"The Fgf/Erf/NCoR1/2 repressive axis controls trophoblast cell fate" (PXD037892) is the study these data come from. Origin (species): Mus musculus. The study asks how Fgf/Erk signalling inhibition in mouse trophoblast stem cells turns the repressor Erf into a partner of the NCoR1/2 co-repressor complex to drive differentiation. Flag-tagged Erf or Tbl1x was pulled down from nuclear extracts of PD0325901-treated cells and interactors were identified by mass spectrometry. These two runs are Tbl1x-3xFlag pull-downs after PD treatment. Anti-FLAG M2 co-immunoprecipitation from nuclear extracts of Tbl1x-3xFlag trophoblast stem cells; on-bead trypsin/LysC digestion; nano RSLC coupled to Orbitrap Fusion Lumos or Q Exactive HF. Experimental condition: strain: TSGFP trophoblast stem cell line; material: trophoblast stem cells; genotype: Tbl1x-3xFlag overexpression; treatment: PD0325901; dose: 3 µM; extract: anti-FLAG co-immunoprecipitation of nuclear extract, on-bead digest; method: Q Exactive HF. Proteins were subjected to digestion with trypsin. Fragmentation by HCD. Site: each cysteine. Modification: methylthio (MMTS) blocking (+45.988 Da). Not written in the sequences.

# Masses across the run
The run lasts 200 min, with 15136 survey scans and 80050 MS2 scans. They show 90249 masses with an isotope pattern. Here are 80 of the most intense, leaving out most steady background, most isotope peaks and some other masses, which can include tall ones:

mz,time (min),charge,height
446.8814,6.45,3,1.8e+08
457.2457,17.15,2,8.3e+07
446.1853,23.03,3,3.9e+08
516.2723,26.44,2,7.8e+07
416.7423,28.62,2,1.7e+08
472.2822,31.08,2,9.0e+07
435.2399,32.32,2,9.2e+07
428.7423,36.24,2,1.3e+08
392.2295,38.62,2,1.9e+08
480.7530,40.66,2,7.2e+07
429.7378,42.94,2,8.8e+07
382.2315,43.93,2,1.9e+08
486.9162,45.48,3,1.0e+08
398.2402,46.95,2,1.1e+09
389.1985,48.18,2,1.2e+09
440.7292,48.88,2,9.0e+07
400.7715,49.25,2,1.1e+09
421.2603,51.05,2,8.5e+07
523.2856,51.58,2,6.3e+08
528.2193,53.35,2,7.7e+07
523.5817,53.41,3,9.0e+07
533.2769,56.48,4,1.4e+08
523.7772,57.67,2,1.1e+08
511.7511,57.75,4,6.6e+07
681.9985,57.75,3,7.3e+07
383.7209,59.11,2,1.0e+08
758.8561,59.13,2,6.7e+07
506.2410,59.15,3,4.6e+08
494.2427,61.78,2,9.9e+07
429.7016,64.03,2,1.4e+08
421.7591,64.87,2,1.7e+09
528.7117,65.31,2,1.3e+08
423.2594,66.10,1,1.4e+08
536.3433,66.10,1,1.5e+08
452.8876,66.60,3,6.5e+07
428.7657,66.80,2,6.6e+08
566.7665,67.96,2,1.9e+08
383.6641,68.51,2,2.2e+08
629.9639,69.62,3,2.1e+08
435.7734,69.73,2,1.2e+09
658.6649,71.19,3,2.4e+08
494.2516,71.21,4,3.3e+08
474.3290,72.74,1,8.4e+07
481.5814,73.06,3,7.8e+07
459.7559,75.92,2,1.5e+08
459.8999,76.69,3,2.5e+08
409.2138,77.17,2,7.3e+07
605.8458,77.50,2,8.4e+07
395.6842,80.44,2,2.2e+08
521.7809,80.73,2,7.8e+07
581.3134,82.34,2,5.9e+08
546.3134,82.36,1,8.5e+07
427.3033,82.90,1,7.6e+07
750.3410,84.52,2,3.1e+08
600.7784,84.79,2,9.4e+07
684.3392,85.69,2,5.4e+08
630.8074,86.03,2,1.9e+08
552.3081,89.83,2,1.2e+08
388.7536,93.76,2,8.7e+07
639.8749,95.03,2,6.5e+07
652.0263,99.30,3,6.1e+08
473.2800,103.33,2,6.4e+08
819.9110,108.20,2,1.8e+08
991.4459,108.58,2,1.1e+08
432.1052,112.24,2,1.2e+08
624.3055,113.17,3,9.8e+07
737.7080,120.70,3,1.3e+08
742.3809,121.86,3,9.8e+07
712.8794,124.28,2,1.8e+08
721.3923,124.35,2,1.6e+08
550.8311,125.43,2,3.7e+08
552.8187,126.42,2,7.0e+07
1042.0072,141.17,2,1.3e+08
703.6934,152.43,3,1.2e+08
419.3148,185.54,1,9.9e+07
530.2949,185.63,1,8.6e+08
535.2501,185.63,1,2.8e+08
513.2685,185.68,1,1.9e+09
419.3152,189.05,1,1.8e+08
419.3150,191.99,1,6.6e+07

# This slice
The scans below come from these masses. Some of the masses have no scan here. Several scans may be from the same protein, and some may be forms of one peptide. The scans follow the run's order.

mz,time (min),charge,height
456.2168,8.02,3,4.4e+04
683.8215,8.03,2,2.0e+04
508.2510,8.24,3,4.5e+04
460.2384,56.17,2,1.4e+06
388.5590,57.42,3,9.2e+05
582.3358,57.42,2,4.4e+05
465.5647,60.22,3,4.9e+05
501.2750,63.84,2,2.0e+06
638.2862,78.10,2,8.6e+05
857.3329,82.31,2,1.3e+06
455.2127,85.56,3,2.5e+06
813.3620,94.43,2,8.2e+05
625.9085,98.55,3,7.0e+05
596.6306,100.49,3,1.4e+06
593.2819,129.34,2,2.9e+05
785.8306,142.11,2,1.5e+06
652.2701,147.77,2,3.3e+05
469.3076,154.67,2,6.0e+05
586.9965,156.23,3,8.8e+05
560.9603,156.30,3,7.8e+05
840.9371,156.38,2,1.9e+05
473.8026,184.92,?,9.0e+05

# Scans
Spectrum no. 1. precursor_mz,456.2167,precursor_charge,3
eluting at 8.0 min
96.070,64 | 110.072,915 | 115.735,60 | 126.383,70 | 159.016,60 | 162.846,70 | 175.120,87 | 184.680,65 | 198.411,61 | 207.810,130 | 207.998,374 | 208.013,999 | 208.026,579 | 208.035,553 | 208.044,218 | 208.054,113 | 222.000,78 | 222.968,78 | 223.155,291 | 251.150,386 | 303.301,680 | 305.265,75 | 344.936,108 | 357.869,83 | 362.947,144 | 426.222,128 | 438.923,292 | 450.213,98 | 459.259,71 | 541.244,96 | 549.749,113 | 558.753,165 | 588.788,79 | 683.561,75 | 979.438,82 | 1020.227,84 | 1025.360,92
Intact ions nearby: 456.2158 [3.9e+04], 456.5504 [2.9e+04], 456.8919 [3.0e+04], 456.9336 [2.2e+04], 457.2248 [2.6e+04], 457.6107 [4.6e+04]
Peaks accounted for:
ion	m/z
immonium H	110.072
y1+	175.120
a2+	223.155
b2+	251.150
y3+	426.222
prec-H2O+++	450.213
y4+	541.244
y9-H2O++	549.749
y9++	558.753
y8+	979.438
Best candidate: HLHSVDHN[Deamidated]HNR
Conf.: 95%
Source protein: A-kinase anchor protein 8 (Akap8, Q9DBR0)

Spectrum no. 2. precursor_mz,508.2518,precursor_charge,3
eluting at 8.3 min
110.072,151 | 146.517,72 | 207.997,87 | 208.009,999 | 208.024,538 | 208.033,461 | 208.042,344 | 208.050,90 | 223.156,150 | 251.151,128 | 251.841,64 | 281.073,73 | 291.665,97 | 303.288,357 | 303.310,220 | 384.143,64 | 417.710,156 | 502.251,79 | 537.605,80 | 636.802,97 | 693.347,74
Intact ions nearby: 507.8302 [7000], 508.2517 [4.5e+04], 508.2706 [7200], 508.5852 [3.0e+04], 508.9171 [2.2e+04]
Peaks accounted for:
ion	m/z
immonium H	110.072
a2+	223.156
b2+	251.151
y4++	291.665
y6++	417.710
prec-H2O+++	502.251
y10++	636.802
y11++	693.347
Best candidate: HLHSVDHN[Deamidated]HNRR
Conf.: 60%
Close rivals: HLHSVDHNHN[Deamidated]RR (15%)
Source protein: A-kinase anchor protein 8 (Akap8, Q9DBR0), if the peptide is right

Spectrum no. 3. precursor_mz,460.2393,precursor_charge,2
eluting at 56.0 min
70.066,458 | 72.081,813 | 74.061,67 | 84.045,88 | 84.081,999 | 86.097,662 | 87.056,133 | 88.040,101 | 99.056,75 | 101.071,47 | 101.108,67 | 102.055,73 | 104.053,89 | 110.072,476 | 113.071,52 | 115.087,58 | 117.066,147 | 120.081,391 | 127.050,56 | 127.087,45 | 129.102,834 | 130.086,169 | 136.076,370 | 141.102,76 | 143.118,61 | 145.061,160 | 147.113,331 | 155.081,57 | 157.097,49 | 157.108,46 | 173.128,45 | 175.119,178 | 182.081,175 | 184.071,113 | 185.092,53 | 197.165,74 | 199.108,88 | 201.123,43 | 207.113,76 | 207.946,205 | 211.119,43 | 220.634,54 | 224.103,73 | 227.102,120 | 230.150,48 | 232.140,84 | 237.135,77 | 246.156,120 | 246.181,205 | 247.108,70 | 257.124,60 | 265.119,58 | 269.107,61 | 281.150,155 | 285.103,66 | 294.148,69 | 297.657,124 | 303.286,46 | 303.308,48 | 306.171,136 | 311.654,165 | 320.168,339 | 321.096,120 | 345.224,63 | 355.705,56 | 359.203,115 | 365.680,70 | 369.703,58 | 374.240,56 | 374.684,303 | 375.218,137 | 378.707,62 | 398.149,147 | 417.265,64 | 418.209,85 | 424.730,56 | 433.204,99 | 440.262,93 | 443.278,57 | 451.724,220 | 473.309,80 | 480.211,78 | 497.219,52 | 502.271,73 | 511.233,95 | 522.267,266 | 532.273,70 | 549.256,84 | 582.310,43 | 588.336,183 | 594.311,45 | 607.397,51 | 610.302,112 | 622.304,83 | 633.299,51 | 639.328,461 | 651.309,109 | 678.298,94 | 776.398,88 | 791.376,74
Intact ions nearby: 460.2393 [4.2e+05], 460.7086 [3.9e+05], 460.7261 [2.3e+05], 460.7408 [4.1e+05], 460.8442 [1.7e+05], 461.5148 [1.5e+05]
Peaks accounted for:
ion	m/z
immonium V	72.081
immonium E-H2O	84.045
immonium K-NH3	84.081
immonium L/I	86.097
a1+	101.108
immonium E	102.055
immonium M	104.053
immonium H	110.072
immonium Y	136.076
y1+	182.081
y2+	281.150
b5-NH3++	311.654
b5++	320.168
b6++	369.703
int(EMH)	398.149
y3+	418.209
prec-NH3++	451.724
int(EMHV)	497.219
b4+	502.271
int(LEMH)	511.233
b5-NH3+	622.304
b5+	639.328
y5+	678.298
y6+	791.376
Best candidate: KLEMHVY
Conf.: 98%
Source protein: Cleavage and polyadenylation specificity factor subunit 3 (Cpsf3, Q9QXK7)

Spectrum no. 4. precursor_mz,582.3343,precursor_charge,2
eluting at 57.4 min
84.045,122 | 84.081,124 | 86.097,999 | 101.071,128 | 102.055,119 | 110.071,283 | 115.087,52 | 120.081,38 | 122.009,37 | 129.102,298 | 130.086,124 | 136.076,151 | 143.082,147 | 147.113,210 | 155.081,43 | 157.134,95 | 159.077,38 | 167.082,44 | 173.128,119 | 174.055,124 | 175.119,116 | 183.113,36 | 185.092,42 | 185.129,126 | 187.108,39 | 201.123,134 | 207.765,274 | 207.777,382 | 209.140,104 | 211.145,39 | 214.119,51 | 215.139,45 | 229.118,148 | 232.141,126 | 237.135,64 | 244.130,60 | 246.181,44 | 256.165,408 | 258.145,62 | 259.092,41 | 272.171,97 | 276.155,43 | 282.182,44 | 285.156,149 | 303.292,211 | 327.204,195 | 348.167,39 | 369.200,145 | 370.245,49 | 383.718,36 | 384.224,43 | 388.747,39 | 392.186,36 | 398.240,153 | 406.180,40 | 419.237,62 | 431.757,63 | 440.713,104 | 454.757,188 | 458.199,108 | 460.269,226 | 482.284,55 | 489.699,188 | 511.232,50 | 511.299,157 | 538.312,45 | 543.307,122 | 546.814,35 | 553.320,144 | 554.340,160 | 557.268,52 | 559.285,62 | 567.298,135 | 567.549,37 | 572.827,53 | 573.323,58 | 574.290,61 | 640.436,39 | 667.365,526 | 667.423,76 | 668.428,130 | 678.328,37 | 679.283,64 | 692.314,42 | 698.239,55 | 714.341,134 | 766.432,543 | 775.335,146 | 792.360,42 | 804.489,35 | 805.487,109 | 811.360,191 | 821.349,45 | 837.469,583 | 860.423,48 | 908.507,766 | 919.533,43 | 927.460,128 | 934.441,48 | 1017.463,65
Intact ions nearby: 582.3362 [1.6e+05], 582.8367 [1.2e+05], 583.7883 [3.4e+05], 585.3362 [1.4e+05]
Peaks accounted for:
ion	m/z
immonium L/I	86.097
immonium H	110.071
a2+	115.087
b2+	143.082
int(AI-CO)	157.134
y1+	175.119
int(AI)	185.129
int(VN)	214.119
y2+	232.141
b3+	256.165
int(AVN)	285.156
b4+	327.204
y3+	369.200
a5+	370.245
y7++	383.718
b5+	398.240
y8++	419.237
y9++	454.757
y4+	482.284
y10++	511.299
y11++	546.814
y5+	553.320
y6+	667.365
y7+	766.432
y8+	837.469
y9+	908.507
Best candidate: AAIAAVNALHGR
Conf.: 99%
Source protein: RNA-binding protein 39 (Rbm39, Q8VH51)

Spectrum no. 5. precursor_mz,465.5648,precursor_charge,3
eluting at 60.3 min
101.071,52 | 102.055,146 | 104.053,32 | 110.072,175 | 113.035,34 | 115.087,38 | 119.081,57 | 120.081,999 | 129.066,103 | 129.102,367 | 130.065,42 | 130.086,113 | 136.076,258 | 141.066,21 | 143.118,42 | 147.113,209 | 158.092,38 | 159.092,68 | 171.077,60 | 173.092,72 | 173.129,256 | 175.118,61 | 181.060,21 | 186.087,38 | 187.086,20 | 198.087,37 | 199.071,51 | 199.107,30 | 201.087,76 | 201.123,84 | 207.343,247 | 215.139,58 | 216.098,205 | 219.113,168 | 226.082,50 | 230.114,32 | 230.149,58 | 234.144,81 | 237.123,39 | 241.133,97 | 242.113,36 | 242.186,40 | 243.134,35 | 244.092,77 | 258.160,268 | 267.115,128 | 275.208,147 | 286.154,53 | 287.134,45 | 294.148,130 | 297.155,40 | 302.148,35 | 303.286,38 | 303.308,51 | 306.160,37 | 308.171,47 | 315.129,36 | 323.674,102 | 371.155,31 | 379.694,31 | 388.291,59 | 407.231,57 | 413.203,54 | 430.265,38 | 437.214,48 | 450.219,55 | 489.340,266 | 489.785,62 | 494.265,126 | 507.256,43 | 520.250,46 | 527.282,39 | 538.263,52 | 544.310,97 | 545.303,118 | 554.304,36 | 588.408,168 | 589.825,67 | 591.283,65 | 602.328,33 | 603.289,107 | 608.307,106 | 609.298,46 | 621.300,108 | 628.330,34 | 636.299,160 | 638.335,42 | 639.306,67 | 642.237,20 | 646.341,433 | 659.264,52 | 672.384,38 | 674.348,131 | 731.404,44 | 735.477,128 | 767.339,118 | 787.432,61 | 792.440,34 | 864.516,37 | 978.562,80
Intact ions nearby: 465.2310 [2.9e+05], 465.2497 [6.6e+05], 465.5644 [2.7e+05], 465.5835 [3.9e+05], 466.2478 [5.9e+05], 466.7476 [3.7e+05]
Peaks accounted for: no assignments
Best candidate: no confident match
Several fragments fit a peptide of similar m/z: TNAENEFVTIKK (3+), giving y1+ 147.113, b2+ 216.098, y2+ 275.208, b3+ 287.134, y3+ 388.291, y4+ 489.340, y5+ 588.408, b6+ 659.264, y6+ 735.477, y7+ 864.516, y8+ 978.562

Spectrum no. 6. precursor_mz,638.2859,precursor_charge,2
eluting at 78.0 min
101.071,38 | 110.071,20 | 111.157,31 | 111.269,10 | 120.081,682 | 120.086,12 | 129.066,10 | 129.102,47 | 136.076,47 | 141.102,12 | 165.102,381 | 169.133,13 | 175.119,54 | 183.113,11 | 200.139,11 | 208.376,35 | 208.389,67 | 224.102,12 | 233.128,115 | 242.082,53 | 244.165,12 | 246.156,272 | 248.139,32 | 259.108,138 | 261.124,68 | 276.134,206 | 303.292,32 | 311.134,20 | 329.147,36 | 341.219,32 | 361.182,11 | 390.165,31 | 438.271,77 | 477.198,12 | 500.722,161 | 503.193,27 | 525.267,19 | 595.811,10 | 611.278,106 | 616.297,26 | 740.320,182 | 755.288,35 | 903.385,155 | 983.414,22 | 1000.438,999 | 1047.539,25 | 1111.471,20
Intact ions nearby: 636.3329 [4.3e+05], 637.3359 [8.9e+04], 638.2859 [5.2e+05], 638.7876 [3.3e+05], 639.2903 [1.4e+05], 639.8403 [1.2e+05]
Peaks accounted for:
ion	m/z
immonium Q	101.071
immonium F	120.081
immonium Y	136.076
y1+	175.119
int(PY-CO)	233.128
y2+	246.156
a2+	248.139
b2-NH3+	259.108
int(PY)	261.124
b2+	276.134
y3+	361.182
int(PYE)	390.165
int(PYES)	477.198
y8++	500.722
y5+	611.278
y6+	740.320
int(PYESYD)	755.288
y7+	903.385
y8-NH3+	983.414
y8+	1000.438
y9-NH3+	1111.471
Best candidate: FQPYESYDAR
Conf.: 99%
Source protein: A-kinase anchor protein 8 (Akap8, Q9DBR0)

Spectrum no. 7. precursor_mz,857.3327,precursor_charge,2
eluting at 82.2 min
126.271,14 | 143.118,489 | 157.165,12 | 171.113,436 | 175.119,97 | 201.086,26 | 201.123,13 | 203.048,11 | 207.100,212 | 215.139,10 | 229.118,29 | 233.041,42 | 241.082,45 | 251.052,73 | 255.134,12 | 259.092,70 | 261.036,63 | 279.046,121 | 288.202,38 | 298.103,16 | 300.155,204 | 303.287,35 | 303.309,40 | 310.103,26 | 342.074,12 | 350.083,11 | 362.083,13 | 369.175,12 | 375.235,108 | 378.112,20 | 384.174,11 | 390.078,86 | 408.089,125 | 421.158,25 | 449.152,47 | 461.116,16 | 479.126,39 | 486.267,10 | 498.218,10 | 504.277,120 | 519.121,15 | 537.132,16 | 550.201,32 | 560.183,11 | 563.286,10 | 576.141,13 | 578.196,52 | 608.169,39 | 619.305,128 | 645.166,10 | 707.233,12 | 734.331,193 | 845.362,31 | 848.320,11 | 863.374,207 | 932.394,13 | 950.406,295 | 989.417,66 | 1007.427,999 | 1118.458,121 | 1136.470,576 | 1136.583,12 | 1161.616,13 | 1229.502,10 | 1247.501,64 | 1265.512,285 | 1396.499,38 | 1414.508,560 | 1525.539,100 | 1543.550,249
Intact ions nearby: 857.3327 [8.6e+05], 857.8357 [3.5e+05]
Peaks accounted for:
ion	m/z
a2+	143.118
b2+	171.113
y1+	175.119
int(SL)	201.123
int(VE)	229.118
int(EE-H2O)	241.082
int(EC-CO)	251.052
int(EE)	259.092
int(EC-H2O)	261.036
int(EC)	279.046
y2+	288.202
b3+	300.155
y3+	375.235
int(ECE-H2O)	390.078
int(ECE)	408.089
a4+	421.158
b4+	449.152
y4-H2O+	486.267
y4+	504.277
int(ECEE)	537.132
a5+	550.201
b5-H2O+	560.183
b5+	578.196
y5+	619.305
b6+	707.233
y6+	734.331
y7-H2O+	845.362
prec-H2O++	848.320
y7+	863.374
y8-H2O+	932.394
y8+	950.406
y9-H2O+	989.417
y9+	1007.427
y10-H2O+	1118.458
y10+	1136.470
y11-H2O+	1247.501
y11+	1265.512
y12-H2O+	1396.499
y12+	1414.508
y13-H2O+	1525.539
y13+	1543.550
Best candidate: AVECEEGSEDDESLR
Conf.: 99%
Source protein: Cleavage and polyadenylation specificity factor subunit 3 (Cpsf3, Q9QXK7)

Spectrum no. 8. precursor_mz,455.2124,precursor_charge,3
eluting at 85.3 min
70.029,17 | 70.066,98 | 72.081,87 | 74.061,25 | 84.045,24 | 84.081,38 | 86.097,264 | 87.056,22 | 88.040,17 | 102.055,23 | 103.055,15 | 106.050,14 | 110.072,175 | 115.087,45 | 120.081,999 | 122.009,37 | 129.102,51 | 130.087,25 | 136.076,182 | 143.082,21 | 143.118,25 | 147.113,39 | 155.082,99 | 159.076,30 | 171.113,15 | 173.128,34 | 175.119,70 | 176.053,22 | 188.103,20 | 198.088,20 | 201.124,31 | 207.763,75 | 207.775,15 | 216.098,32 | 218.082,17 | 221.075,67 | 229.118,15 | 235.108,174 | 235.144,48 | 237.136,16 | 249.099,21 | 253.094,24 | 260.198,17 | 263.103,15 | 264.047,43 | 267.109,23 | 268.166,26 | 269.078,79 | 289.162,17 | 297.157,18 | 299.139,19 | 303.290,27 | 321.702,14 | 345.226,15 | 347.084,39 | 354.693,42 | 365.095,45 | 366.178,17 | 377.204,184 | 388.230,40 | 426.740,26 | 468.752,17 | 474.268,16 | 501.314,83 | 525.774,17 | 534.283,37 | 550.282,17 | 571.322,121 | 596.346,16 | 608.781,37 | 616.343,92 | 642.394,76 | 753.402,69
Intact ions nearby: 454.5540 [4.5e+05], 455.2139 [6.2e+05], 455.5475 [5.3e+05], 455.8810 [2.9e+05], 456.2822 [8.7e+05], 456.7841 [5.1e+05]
Peaks accounted for:
ion	m/z
immonium V	72.081
immonium T	74.061
immonium L/I	86.097
immonium N	87.056
immonium D	88.040
immonium H	110.072
immonium F	120.081
int(TV-CO)	173.128
y1+	175.119
int(NT-CO)	188.103
int(NT-H2O)	198.088
int(TV)	201.124
int(NT)	216.098
int(DI)	229.118
int(VH)	237.136
int(HD)	253.094
int(CN)	264.047
a2+	269.078
y2+	289.162
int(CNT-H2O)	347.084
int(CNT)	365.095
int(HDI)	366.178
y6++	377.204
y3+	388.230
y7++	426.740
y8-NH3++	468.752
y4+	501.314
y9-NH3++	525.774
y9++	534.283
y10++	608.781
y5+	616.343
y6+	753.402
Best candidate: FCNTVHDIVNR
Conf.: 99%
Source protein: Cleavage and polyadenylation specificity factor subunit 3 (Cpsf3, Q9QXK7)

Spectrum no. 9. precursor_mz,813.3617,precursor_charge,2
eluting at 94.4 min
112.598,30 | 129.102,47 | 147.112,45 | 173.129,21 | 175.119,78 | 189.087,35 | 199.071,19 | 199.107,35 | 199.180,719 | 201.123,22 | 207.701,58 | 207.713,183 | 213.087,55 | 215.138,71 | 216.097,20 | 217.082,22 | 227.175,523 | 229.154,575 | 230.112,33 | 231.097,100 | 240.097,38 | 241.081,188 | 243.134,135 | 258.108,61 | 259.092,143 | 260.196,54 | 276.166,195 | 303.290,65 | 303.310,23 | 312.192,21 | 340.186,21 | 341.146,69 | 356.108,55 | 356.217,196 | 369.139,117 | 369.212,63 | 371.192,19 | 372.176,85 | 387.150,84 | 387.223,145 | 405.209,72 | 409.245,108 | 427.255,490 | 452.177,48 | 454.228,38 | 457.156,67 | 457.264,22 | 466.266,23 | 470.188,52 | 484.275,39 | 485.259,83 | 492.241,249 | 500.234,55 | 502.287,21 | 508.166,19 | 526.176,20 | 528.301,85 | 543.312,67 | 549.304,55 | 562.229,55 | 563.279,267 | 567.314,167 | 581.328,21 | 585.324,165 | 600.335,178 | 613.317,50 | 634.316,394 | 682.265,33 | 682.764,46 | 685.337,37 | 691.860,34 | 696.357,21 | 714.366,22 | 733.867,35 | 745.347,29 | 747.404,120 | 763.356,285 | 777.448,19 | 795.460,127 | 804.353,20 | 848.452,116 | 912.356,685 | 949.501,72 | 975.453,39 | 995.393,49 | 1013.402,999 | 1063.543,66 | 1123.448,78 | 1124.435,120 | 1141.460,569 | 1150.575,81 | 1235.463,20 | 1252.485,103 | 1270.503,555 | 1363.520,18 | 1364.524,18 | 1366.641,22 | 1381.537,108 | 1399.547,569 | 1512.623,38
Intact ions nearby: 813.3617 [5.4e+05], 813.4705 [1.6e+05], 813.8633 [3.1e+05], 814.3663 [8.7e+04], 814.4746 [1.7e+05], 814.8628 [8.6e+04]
Peaks accounted for:
ion	m/z
y1+	175.119
int(SE-CO)	189.087
int(SE-H2O)	199.071
a2+	199.180
int(ET-H2O)	213.087
int(LE-CO)	215.138
int(SE)	217.082
b2+	227.175
int(QT)	230.112
int(ET)	231.097
int(EQ-H2O)	240.097
int(LE)	243.134
int(EQ)	258.108
y2+	276.166
b3+	356.217
int(EEQ-H2O)	369.139
int(LEE)	372.176
int(EEQ)	387.150
y3+	405.209
a4+	457.264
b4+	485.259
y4+	492.241
int(LEEQ)	500.234
y10-H2O++	562.229
y5+	563.279
a5+	585.324
b5+	613.317
y6+	634.316
b6-H2O+	696.357
b6+	714.366
y7-H2O+	745.347
y7+	763.356
prec-H2O++	804.353
y8+	912.356
y9-H2O+	995.393
y9+	1013.402
y10-H2O+	1123.448
y10-NH3+	1124.435
y10+	1141.460
y11-H2O+	1252.485
y11+	1270.503
y12-H2O+	1381.537
y12+	1399.547
y13+	1512.623
Best candidate: LLEEQTCEAASETR
Conf.: 99%
Source protein: A-kinase anchor protein 8 (Akap8, Q9DBR0)
Likely co-fragmented peptide: EEDTSNTTFGPADLK (2+), giving y1+ 147.112, b2+ 259.092, y2+ 260.196, y5+ 543.312, y6+ 600.335, y7+ 747.404, y8+ 848.452, y9+ 949.501, y10+ 1063.543, y11+ 1150.575, y13+ 1366.641

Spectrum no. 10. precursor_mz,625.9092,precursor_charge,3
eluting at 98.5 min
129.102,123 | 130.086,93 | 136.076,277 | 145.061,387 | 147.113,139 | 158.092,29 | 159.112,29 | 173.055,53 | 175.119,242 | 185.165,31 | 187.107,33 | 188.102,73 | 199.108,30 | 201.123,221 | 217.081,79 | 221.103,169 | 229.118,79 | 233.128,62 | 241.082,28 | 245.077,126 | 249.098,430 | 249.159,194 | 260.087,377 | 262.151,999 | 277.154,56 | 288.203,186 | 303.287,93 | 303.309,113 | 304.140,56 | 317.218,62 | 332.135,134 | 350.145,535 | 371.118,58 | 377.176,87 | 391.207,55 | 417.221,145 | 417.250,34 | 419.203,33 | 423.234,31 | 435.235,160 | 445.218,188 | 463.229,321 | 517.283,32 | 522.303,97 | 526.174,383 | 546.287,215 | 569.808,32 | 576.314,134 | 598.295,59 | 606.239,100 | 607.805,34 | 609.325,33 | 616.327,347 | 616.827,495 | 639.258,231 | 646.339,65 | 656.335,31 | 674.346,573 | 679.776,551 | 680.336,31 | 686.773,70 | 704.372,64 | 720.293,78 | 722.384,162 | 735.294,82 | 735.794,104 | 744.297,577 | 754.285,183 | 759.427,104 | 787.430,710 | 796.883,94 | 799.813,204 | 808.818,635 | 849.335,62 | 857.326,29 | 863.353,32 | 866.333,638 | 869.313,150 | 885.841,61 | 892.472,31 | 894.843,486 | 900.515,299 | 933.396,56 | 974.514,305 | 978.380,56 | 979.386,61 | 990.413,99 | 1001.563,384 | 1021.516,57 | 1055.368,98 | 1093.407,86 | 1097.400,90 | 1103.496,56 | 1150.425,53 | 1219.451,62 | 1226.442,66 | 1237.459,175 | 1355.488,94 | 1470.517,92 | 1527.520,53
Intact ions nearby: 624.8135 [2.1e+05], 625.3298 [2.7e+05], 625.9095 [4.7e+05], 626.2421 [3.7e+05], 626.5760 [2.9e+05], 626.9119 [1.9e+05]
Peaks accounted for:
ion	m/z
b2+	145.061
y1-NH3+	158.092
int(GD)	173.055
y1+	175.119
int(DL-CO)	201.123
int(DE-CO)	217.081
int(DL)	229.118
int(DE)	245.077
b3+	260.087
y2+	262.151
b4-H2O+	371.118
y3+	377.176
y4+	526.174
y10++	606.239
y5+	639.258
y11++	679.776
y12-H2O++	735.294
y12-H2O++ M+1	735.794
y12++	744.297
y6+	754.285
y13-H2O++	799.813
y13++	808.818
y14-H2O++	857.326
y14++	866.333
y7+	869.313
y15-H2O++	885.841
y15++	894.843
y9+	1055.368
b11-H2O+	1219.451
b11+	1237.459
Best candidate: SGDEEFRGEDDLCDSR
Conf.: 99%
Source protein: A-kinase anchor protein 8 (Akap8, Q9DBR0)

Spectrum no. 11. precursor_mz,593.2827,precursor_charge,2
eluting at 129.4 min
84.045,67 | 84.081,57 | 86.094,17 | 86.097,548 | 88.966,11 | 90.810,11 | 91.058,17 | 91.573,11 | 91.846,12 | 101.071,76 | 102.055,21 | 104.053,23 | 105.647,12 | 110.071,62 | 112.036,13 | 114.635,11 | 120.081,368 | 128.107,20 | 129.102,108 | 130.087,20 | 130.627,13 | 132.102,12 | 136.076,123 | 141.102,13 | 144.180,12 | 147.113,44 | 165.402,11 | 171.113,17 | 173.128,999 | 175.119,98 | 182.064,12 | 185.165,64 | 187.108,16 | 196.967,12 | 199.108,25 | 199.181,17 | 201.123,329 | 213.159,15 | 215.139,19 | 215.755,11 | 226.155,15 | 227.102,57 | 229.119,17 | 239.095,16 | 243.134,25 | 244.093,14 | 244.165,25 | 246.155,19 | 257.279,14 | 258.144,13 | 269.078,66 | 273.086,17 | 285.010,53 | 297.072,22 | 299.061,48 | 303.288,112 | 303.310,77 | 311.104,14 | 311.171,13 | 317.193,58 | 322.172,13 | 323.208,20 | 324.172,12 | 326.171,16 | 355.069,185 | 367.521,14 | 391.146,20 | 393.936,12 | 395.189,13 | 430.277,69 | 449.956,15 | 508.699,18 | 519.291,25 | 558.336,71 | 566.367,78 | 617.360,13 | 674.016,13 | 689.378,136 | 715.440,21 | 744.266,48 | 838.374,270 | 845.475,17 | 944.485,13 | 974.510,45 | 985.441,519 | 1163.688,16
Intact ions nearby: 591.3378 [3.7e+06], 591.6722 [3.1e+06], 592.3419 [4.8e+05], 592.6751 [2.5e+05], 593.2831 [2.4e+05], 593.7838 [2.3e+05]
Peaks accounted for:
ion	m/z
immonium Q-NH3	84.045
immonium L/I	86.097
immonium Q	101.071
immonium M	104.053
immonium F	120.081
a2+	173.128
y1+	175.119
b2+	201.123
y2+	246.155
int(FC-CO)	269.078
int(FC)	297.072
y3+	317.193
y4+	430.277
y5+	558.336
y6+	689.378
y7+	838.374
y8+	985.441
Best candidate: TVFCMQLAAR
Conf.: 99%
Source protein: RNA-binding protein 39 (Rbm39, Q8VH51)

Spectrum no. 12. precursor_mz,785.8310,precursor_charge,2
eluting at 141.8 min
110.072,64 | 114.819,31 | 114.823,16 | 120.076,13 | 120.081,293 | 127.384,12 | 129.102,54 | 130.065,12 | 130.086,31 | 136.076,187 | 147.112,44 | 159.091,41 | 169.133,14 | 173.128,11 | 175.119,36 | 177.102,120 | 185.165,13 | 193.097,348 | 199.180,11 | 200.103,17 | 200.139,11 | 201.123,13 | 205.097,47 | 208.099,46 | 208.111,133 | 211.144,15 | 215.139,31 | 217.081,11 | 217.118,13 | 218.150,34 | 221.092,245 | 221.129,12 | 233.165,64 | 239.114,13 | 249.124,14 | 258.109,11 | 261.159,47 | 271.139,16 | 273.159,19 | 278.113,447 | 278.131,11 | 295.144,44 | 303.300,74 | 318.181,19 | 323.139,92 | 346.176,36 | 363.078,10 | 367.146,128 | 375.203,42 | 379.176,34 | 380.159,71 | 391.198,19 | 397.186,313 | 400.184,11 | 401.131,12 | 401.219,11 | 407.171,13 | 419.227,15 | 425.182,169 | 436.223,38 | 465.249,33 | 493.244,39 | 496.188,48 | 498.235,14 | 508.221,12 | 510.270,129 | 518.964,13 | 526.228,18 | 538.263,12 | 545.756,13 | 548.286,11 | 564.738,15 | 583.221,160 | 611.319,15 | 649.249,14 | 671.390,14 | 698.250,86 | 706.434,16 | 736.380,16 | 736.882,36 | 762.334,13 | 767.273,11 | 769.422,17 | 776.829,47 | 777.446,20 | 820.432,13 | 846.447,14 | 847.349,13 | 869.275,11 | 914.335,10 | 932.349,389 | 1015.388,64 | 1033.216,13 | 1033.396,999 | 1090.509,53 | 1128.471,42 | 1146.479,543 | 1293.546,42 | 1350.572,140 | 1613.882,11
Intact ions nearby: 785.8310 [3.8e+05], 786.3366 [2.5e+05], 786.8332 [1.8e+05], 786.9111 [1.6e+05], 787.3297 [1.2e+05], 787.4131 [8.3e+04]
Peaks accounted for:
ion	m/z
immonium F	120.081
y1-H2O+	129.102
y1-NH3+	130.086
immonium Y	136.076
y1+	147.112
int(GF-CO)	177.102
a2+	193.097
y2-H2O+	200.139
y2-NH3+	201.123
int(GF)	205.097
int(IT)	215.139
int(SE)	217.081
y2+	218.150
b2+	221.092
int(TF-CO)	221.129
int(FI-CO)	233.165
int(TF)	249.124
int(FI)	261.159
b3+	278.113
int(GFI)	318.181
y3+	367.146
a4+	397.186
b4-H2O+	407.171
int(GFIT)	419.227
b4+	425.182
y4+	496.188
a5+	510.270
b5+	538.263
y10-H2O++	564.738
y5+	583.221
y6+	698.250
y7-H2O+	767.273
prec-H2O++	776.829
y8-H2O+	914.335
y8+	932.349
y9-H2O+	1015.388
y9+	1033.396
y10-H2O+	1128.471
y10+	1146.479
y11+	1293.546
y12+	1350.572
Best candidate: GYGFITFSDSECAK
Conf.: 99%
Source protein: RNA-binding protein 39 (Rbm39, Q8VH51)

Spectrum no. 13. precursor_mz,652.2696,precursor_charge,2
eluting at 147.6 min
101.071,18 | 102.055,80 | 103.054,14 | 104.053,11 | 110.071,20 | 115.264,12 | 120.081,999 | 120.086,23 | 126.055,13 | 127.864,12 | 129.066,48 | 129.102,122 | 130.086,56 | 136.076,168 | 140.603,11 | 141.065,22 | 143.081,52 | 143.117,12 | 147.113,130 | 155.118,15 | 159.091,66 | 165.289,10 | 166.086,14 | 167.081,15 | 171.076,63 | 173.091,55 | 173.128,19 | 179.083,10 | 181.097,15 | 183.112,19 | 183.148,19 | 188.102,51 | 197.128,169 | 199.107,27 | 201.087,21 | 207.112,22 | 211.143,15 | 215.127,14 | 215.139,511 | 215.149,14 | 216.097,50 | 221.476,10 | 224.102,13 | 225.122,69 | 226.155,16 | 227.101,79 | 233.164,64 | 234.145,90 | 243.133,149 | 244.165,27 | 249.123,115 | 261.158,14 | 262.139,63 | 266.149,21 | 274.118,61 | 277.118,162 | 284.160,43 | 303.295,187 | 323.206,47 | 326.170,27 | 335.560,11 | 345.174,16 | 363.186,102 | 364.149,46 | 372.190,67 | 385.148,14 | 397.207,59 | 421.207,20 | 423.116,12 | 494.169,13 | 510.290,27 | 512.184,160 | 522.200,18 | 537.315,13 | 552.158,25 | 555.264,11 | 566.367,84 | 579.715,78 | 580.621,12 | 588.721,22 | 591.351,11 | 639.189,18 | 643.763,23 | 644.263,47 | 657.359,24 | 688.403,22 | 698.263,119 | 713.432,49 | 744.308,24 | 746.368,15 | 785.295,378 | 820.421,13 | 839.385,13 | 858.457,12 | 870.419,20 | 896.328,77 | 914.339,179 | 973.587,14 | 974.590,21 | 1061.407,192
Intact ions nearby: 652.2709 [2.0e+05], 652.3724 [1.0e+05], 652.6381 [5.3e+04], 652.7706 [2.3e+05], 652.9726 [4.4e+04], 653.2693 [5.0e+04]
Peaks accounted for:
ion	m/z
a1+	102.055
immonium F	120.081
y1-H2O+	129.102
y1-NH3+	130.086
y1+	147.113
immonium W	159.091
a2+	215.139
b2-H2O+	225.122
int(LF-CO)	233.164
b2+	243.133
int(FE-CO)	249.123
int(LF)	261.158
y2+	262.139
int(SW)	274.118
int(FE)	277.118
y3-H2O+	345.174
y3+	363.186
int(FES)	364.149
b3-H2O+	372.190
int(SWC)	423.116
y4-H2O+	494.169
y4+	512.184
y8-H2O++	522.200
int(ESWC)	552.158
y5+	698.263
y6+	785.295
y7-H2O+	896.328
y7+	914.339
y8+	1061.407
Best candidate: ELFESWCTDK
Conf.: 99%
Source protein: Cleavage and polyadenylation specificity factor subunit 3 (Cpsf3, Q9QXK7)

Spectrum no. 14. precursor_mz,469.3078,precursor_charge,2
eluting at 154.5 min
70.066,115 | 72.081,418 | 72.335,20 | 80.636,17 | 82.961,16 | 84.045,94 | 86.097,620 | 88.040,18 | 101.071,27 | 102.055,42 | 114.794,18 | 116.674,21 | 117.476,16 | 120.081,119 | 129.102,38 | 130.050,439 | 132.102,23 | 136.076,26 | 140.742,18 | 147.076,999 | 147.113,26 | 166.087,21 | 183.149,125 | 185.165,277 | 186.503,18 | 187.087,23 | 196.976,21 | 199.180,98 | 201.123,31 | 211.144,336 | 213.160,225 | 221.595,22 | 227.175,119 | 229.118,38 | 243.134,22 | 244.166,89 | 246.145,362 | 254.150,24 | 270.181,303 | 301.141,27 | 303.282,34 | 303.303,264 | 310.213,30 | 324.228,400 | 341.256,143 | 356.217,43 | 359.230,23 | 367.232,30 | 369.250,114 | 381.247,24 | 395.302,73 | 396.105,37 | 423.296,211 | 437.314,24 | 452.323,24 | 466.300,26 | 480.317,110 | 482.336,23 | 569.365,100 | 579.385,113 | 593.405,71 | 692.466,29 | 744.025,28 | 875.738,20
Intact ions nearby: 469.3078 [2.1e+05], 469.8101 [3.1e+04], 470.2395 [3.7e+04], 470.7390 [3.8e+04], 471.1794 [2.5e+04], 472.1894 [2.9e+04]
Peaks accounted for:
ion	m/z
immonium P	70.066
immonium V	72.081
immonium Q-NH3	84.045
immonium L/I	86.097
immonium Q	101.071
y1-NH3+	130.050
y1+	147.076
int(PI-CO)	183.149
a2+	185.165
int(II-CO)	199.180
int(PI)	211.144
b2+	213.160
int(II)	227.175
y2-NH3+	229.118
y2+	246.145
int(GVP)	254.150
b3+	270.181
int(VPI)	310.213
int(PII)	324.228
a4+	341.256
y3+	359.230
int(LGVP)	367.232
b4+	369.250
int(VPII)	423.296
b5+	466.300
y5+	569.365
b6+	579.385
b7+	692.466
Best candidate: VLGVPIIVQ
Conf.: 99%
Source protein: RNA-binding protein 39 (Rbm39, Q8VH51)

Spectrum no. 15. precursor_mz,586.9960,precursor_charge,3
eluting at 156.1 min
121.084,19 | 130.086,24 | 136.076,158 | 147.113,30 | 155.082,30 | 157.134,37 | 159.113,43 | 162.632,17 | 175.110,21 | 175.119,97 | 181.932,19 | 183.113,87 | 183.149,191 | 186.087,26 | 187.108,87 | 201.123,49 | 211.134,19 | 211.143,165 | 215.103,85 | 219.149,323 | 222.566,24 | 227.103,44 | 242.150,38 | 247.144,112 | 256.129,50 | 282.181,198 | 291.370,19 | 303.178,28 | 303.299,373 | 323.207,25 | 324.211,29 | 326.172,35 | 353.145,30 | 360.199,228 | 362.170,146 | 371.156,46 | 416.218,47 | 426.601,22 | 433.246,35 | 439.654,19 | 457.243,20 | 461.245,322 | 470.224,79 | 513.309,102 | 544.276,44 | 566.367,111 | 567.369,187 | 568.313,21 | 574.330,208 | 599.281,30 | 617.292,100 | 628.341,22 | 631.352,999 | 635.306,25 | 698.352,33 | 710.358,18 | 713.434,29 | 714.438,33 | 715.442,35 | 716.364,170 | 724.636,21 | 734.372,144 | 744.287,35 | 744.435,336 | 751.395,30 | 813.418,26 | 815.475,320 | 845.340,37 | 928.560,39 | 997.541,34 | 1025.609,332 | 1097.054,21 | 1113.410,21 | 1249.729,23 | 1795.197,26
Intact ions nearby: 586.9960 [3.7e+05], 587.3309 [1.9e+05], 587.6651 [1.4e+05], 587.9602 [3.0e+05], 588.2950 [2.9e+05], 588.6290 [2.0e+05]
Peaks accounted for:
ion	m/z
int(VS-CO)	159.113
y1+	175.119
int(PL-CO)	183.149
int(GQ)	186.087
int(VS)	187.108
int(PL)	211.143
int(VD)	215.103
a2+	219.149
int(AIG)	242.150
b2+	247.144
int(PLA)	282.181
y2+	303.178
y3+	360.199
b3+	362.170
y10++	513.309
y5+	574.330
b6-H2O+	617.292
y6+	631.352
b6+	635.306
b7-H2O+	716.364
b7+	734.372
y7+	744.435
b8-H2O+	813.418
y8+	815.475
y9+	928.560
b10-H2O+	997.541
y10+	1025.609
Best candidate: FVDVSSVPLAIGLTGQR
Conf.: 99%
Source protein: RNA-binding protein 39 (Rbm39, Q8VH51)

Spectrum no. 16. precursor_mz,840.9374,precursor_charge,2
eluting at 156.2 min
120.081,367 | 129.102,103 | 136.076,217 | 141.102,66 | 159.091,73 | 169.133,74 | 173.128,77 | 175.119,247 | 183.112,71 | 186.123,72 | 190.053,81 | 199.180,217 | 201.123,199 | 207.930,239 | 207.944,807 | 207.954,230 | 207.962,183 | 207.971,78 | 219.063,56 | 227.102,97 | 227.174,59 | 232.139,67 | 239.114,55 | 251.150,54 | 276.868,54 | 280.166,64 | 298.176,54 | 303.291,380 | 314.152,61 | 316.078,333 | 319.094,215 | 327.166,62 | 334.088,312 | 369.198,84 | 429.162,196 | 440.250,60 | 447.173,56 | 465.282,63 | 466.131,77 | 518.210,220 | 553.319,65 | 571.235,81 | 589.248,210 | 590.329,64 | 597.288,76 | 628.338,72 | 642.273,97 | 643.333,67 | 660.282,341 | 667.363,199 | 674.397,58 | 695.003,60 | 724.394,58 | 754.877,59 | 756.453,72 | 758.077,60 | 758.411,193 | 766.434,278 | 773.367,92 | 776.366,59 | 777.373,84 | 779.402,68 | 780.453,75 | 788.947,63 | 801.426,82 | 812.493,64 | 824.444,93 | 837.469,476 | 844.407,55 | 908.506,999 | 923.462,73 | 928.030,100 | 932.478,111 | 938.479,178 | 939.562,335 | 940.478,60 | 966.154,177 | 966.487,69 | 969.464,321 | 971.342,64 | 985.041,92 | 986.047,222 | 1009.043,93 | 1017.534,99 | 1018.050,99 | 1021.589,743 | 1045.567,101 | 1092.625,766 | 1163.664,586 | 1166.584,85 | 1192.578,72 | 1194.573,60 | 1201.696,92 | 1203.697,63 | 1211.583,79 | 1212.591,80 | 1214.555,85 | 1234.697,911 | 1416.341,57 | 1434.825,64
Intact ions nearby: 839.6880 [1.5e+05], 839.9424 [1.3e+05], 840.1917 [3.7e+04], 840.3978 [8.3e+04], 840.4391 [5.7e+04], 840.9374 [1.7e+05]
Compared with scan 4, this peptide measures about 517.21 Da heavier. Recurring here: that scan's y1+, y2+, y3+, y5+, y6+, y7+, y8+ and y9+. Shifted by that mass: scan 4's b2+ to 660.282 (b7+ here), b3+ to 773.367 (b8+ here), b4+ to 844.407 (b9+ here).
Peaks accounted for:
ion	m/z
int(SI-CO)	173.128
y1+	175.119
int(SI-H2O)	183.112
int(SI)	201.123
a2+	219.063
y2+	232.139
int(LH)	251.150
int(PSI-H2O)	280.166
int(PSI)	298.176
b3-H2O+	316.078
b3+	334.088
y3+	369.198
b4-H2O+	429.162
int(PSIAA)	440.250
b4+	447.173
b5+	518.210
y5+	553.319
b6-H2O+	571.235
b6+	589.248
b7-H2O+	642.273
b7+	660.282
y6+	667.363
y14++	674.397
y7+	766.434
b8+	773.367
y8+	837.469
b9+	844.407
y9+	908.506
y10+	1021.589
y11+	1092.625
y12+	1163.664
y13+	1234.697
y15+	1434.825
Best candidate: CPSIAAAIAAVNALHGR
Conf.: 99%
Source protein: RNA-binding protein 39 (Rbm39, Q8VH51)

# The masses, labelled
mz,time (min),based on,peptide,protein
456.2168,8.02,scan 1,HLHSVDHN[Deamidated]HNR,Akap8
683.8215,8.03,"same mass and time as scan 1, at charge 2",HLHSVDHN[Deamidated]HNR,Akap8
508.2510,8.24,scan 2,HLHSVDHN[Deamidated]HNRR (uncertain),"Akap8, if the peptide is right"
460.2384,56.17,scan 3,KLEMHVY,Cpsf3
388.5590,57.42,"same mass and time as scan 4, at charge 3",AAIAAVNALHGR,Rbm39
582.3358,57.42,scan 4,AAIAAVNALHGR,Rbm39
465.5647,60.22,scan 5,unknown,-
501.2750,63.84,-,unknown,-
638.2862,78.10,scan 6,FQPYESYDAR,Akap8
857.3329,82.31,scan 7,AVECEEGSEDDESLR,Cpsf3
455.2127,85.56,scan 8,FCNTVHDIVNR,Cpsf3
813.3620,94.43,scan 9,LLEEQTCEAASETR,Akap8
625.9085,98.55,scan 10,SGDEEFRGEDDLCDSR,Akap8
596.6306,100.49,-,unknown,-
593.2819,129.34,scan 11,TVFCMQLAAR,Rbm39
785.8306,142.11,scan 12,GYGFITFSDSECAK,Rbm39
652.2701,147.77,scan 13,ELFESWCTDK,Cpsf3
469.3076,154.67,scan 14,VLGVPIIVQ,Rbm39
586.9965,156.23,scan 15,FVDVSSVPLAIGLTGQR,Rbm39
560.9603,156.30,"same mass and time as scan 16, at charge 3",CPSIAAAIAAVNALHGR,Rbm39
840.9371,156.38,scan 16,CPSIAAAIAAVNALHGR,Rbm39
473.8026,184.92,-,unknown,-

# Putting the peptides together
- Scans 1, 6, 9 and 10: 4 peptides of A-kinase anchor protein 8 (Akap8, Q9DBR0). These scans cover residues 128-137, 336-351, 495-505 and 620-633 of its 687 residues. Scan 2 may belong here too.
- Scans 3, 7, 8 and 13: 4 peptides of Cleavage and polyadenylation specificity factor subunit 3 (Cpsf3, Q9QXK7). These scans cover residues 222-232, 339-348, 604-610 and 652-666 of its 684 residues.
- Scans 4, 11, 12, 14, 15 and 16: 6 peptides of RNA-binding protein 39 (Rbm39, Q8VH51). These scans cover residues 154-163, 201-226, 292-305 and 478-494 of its 530 residues.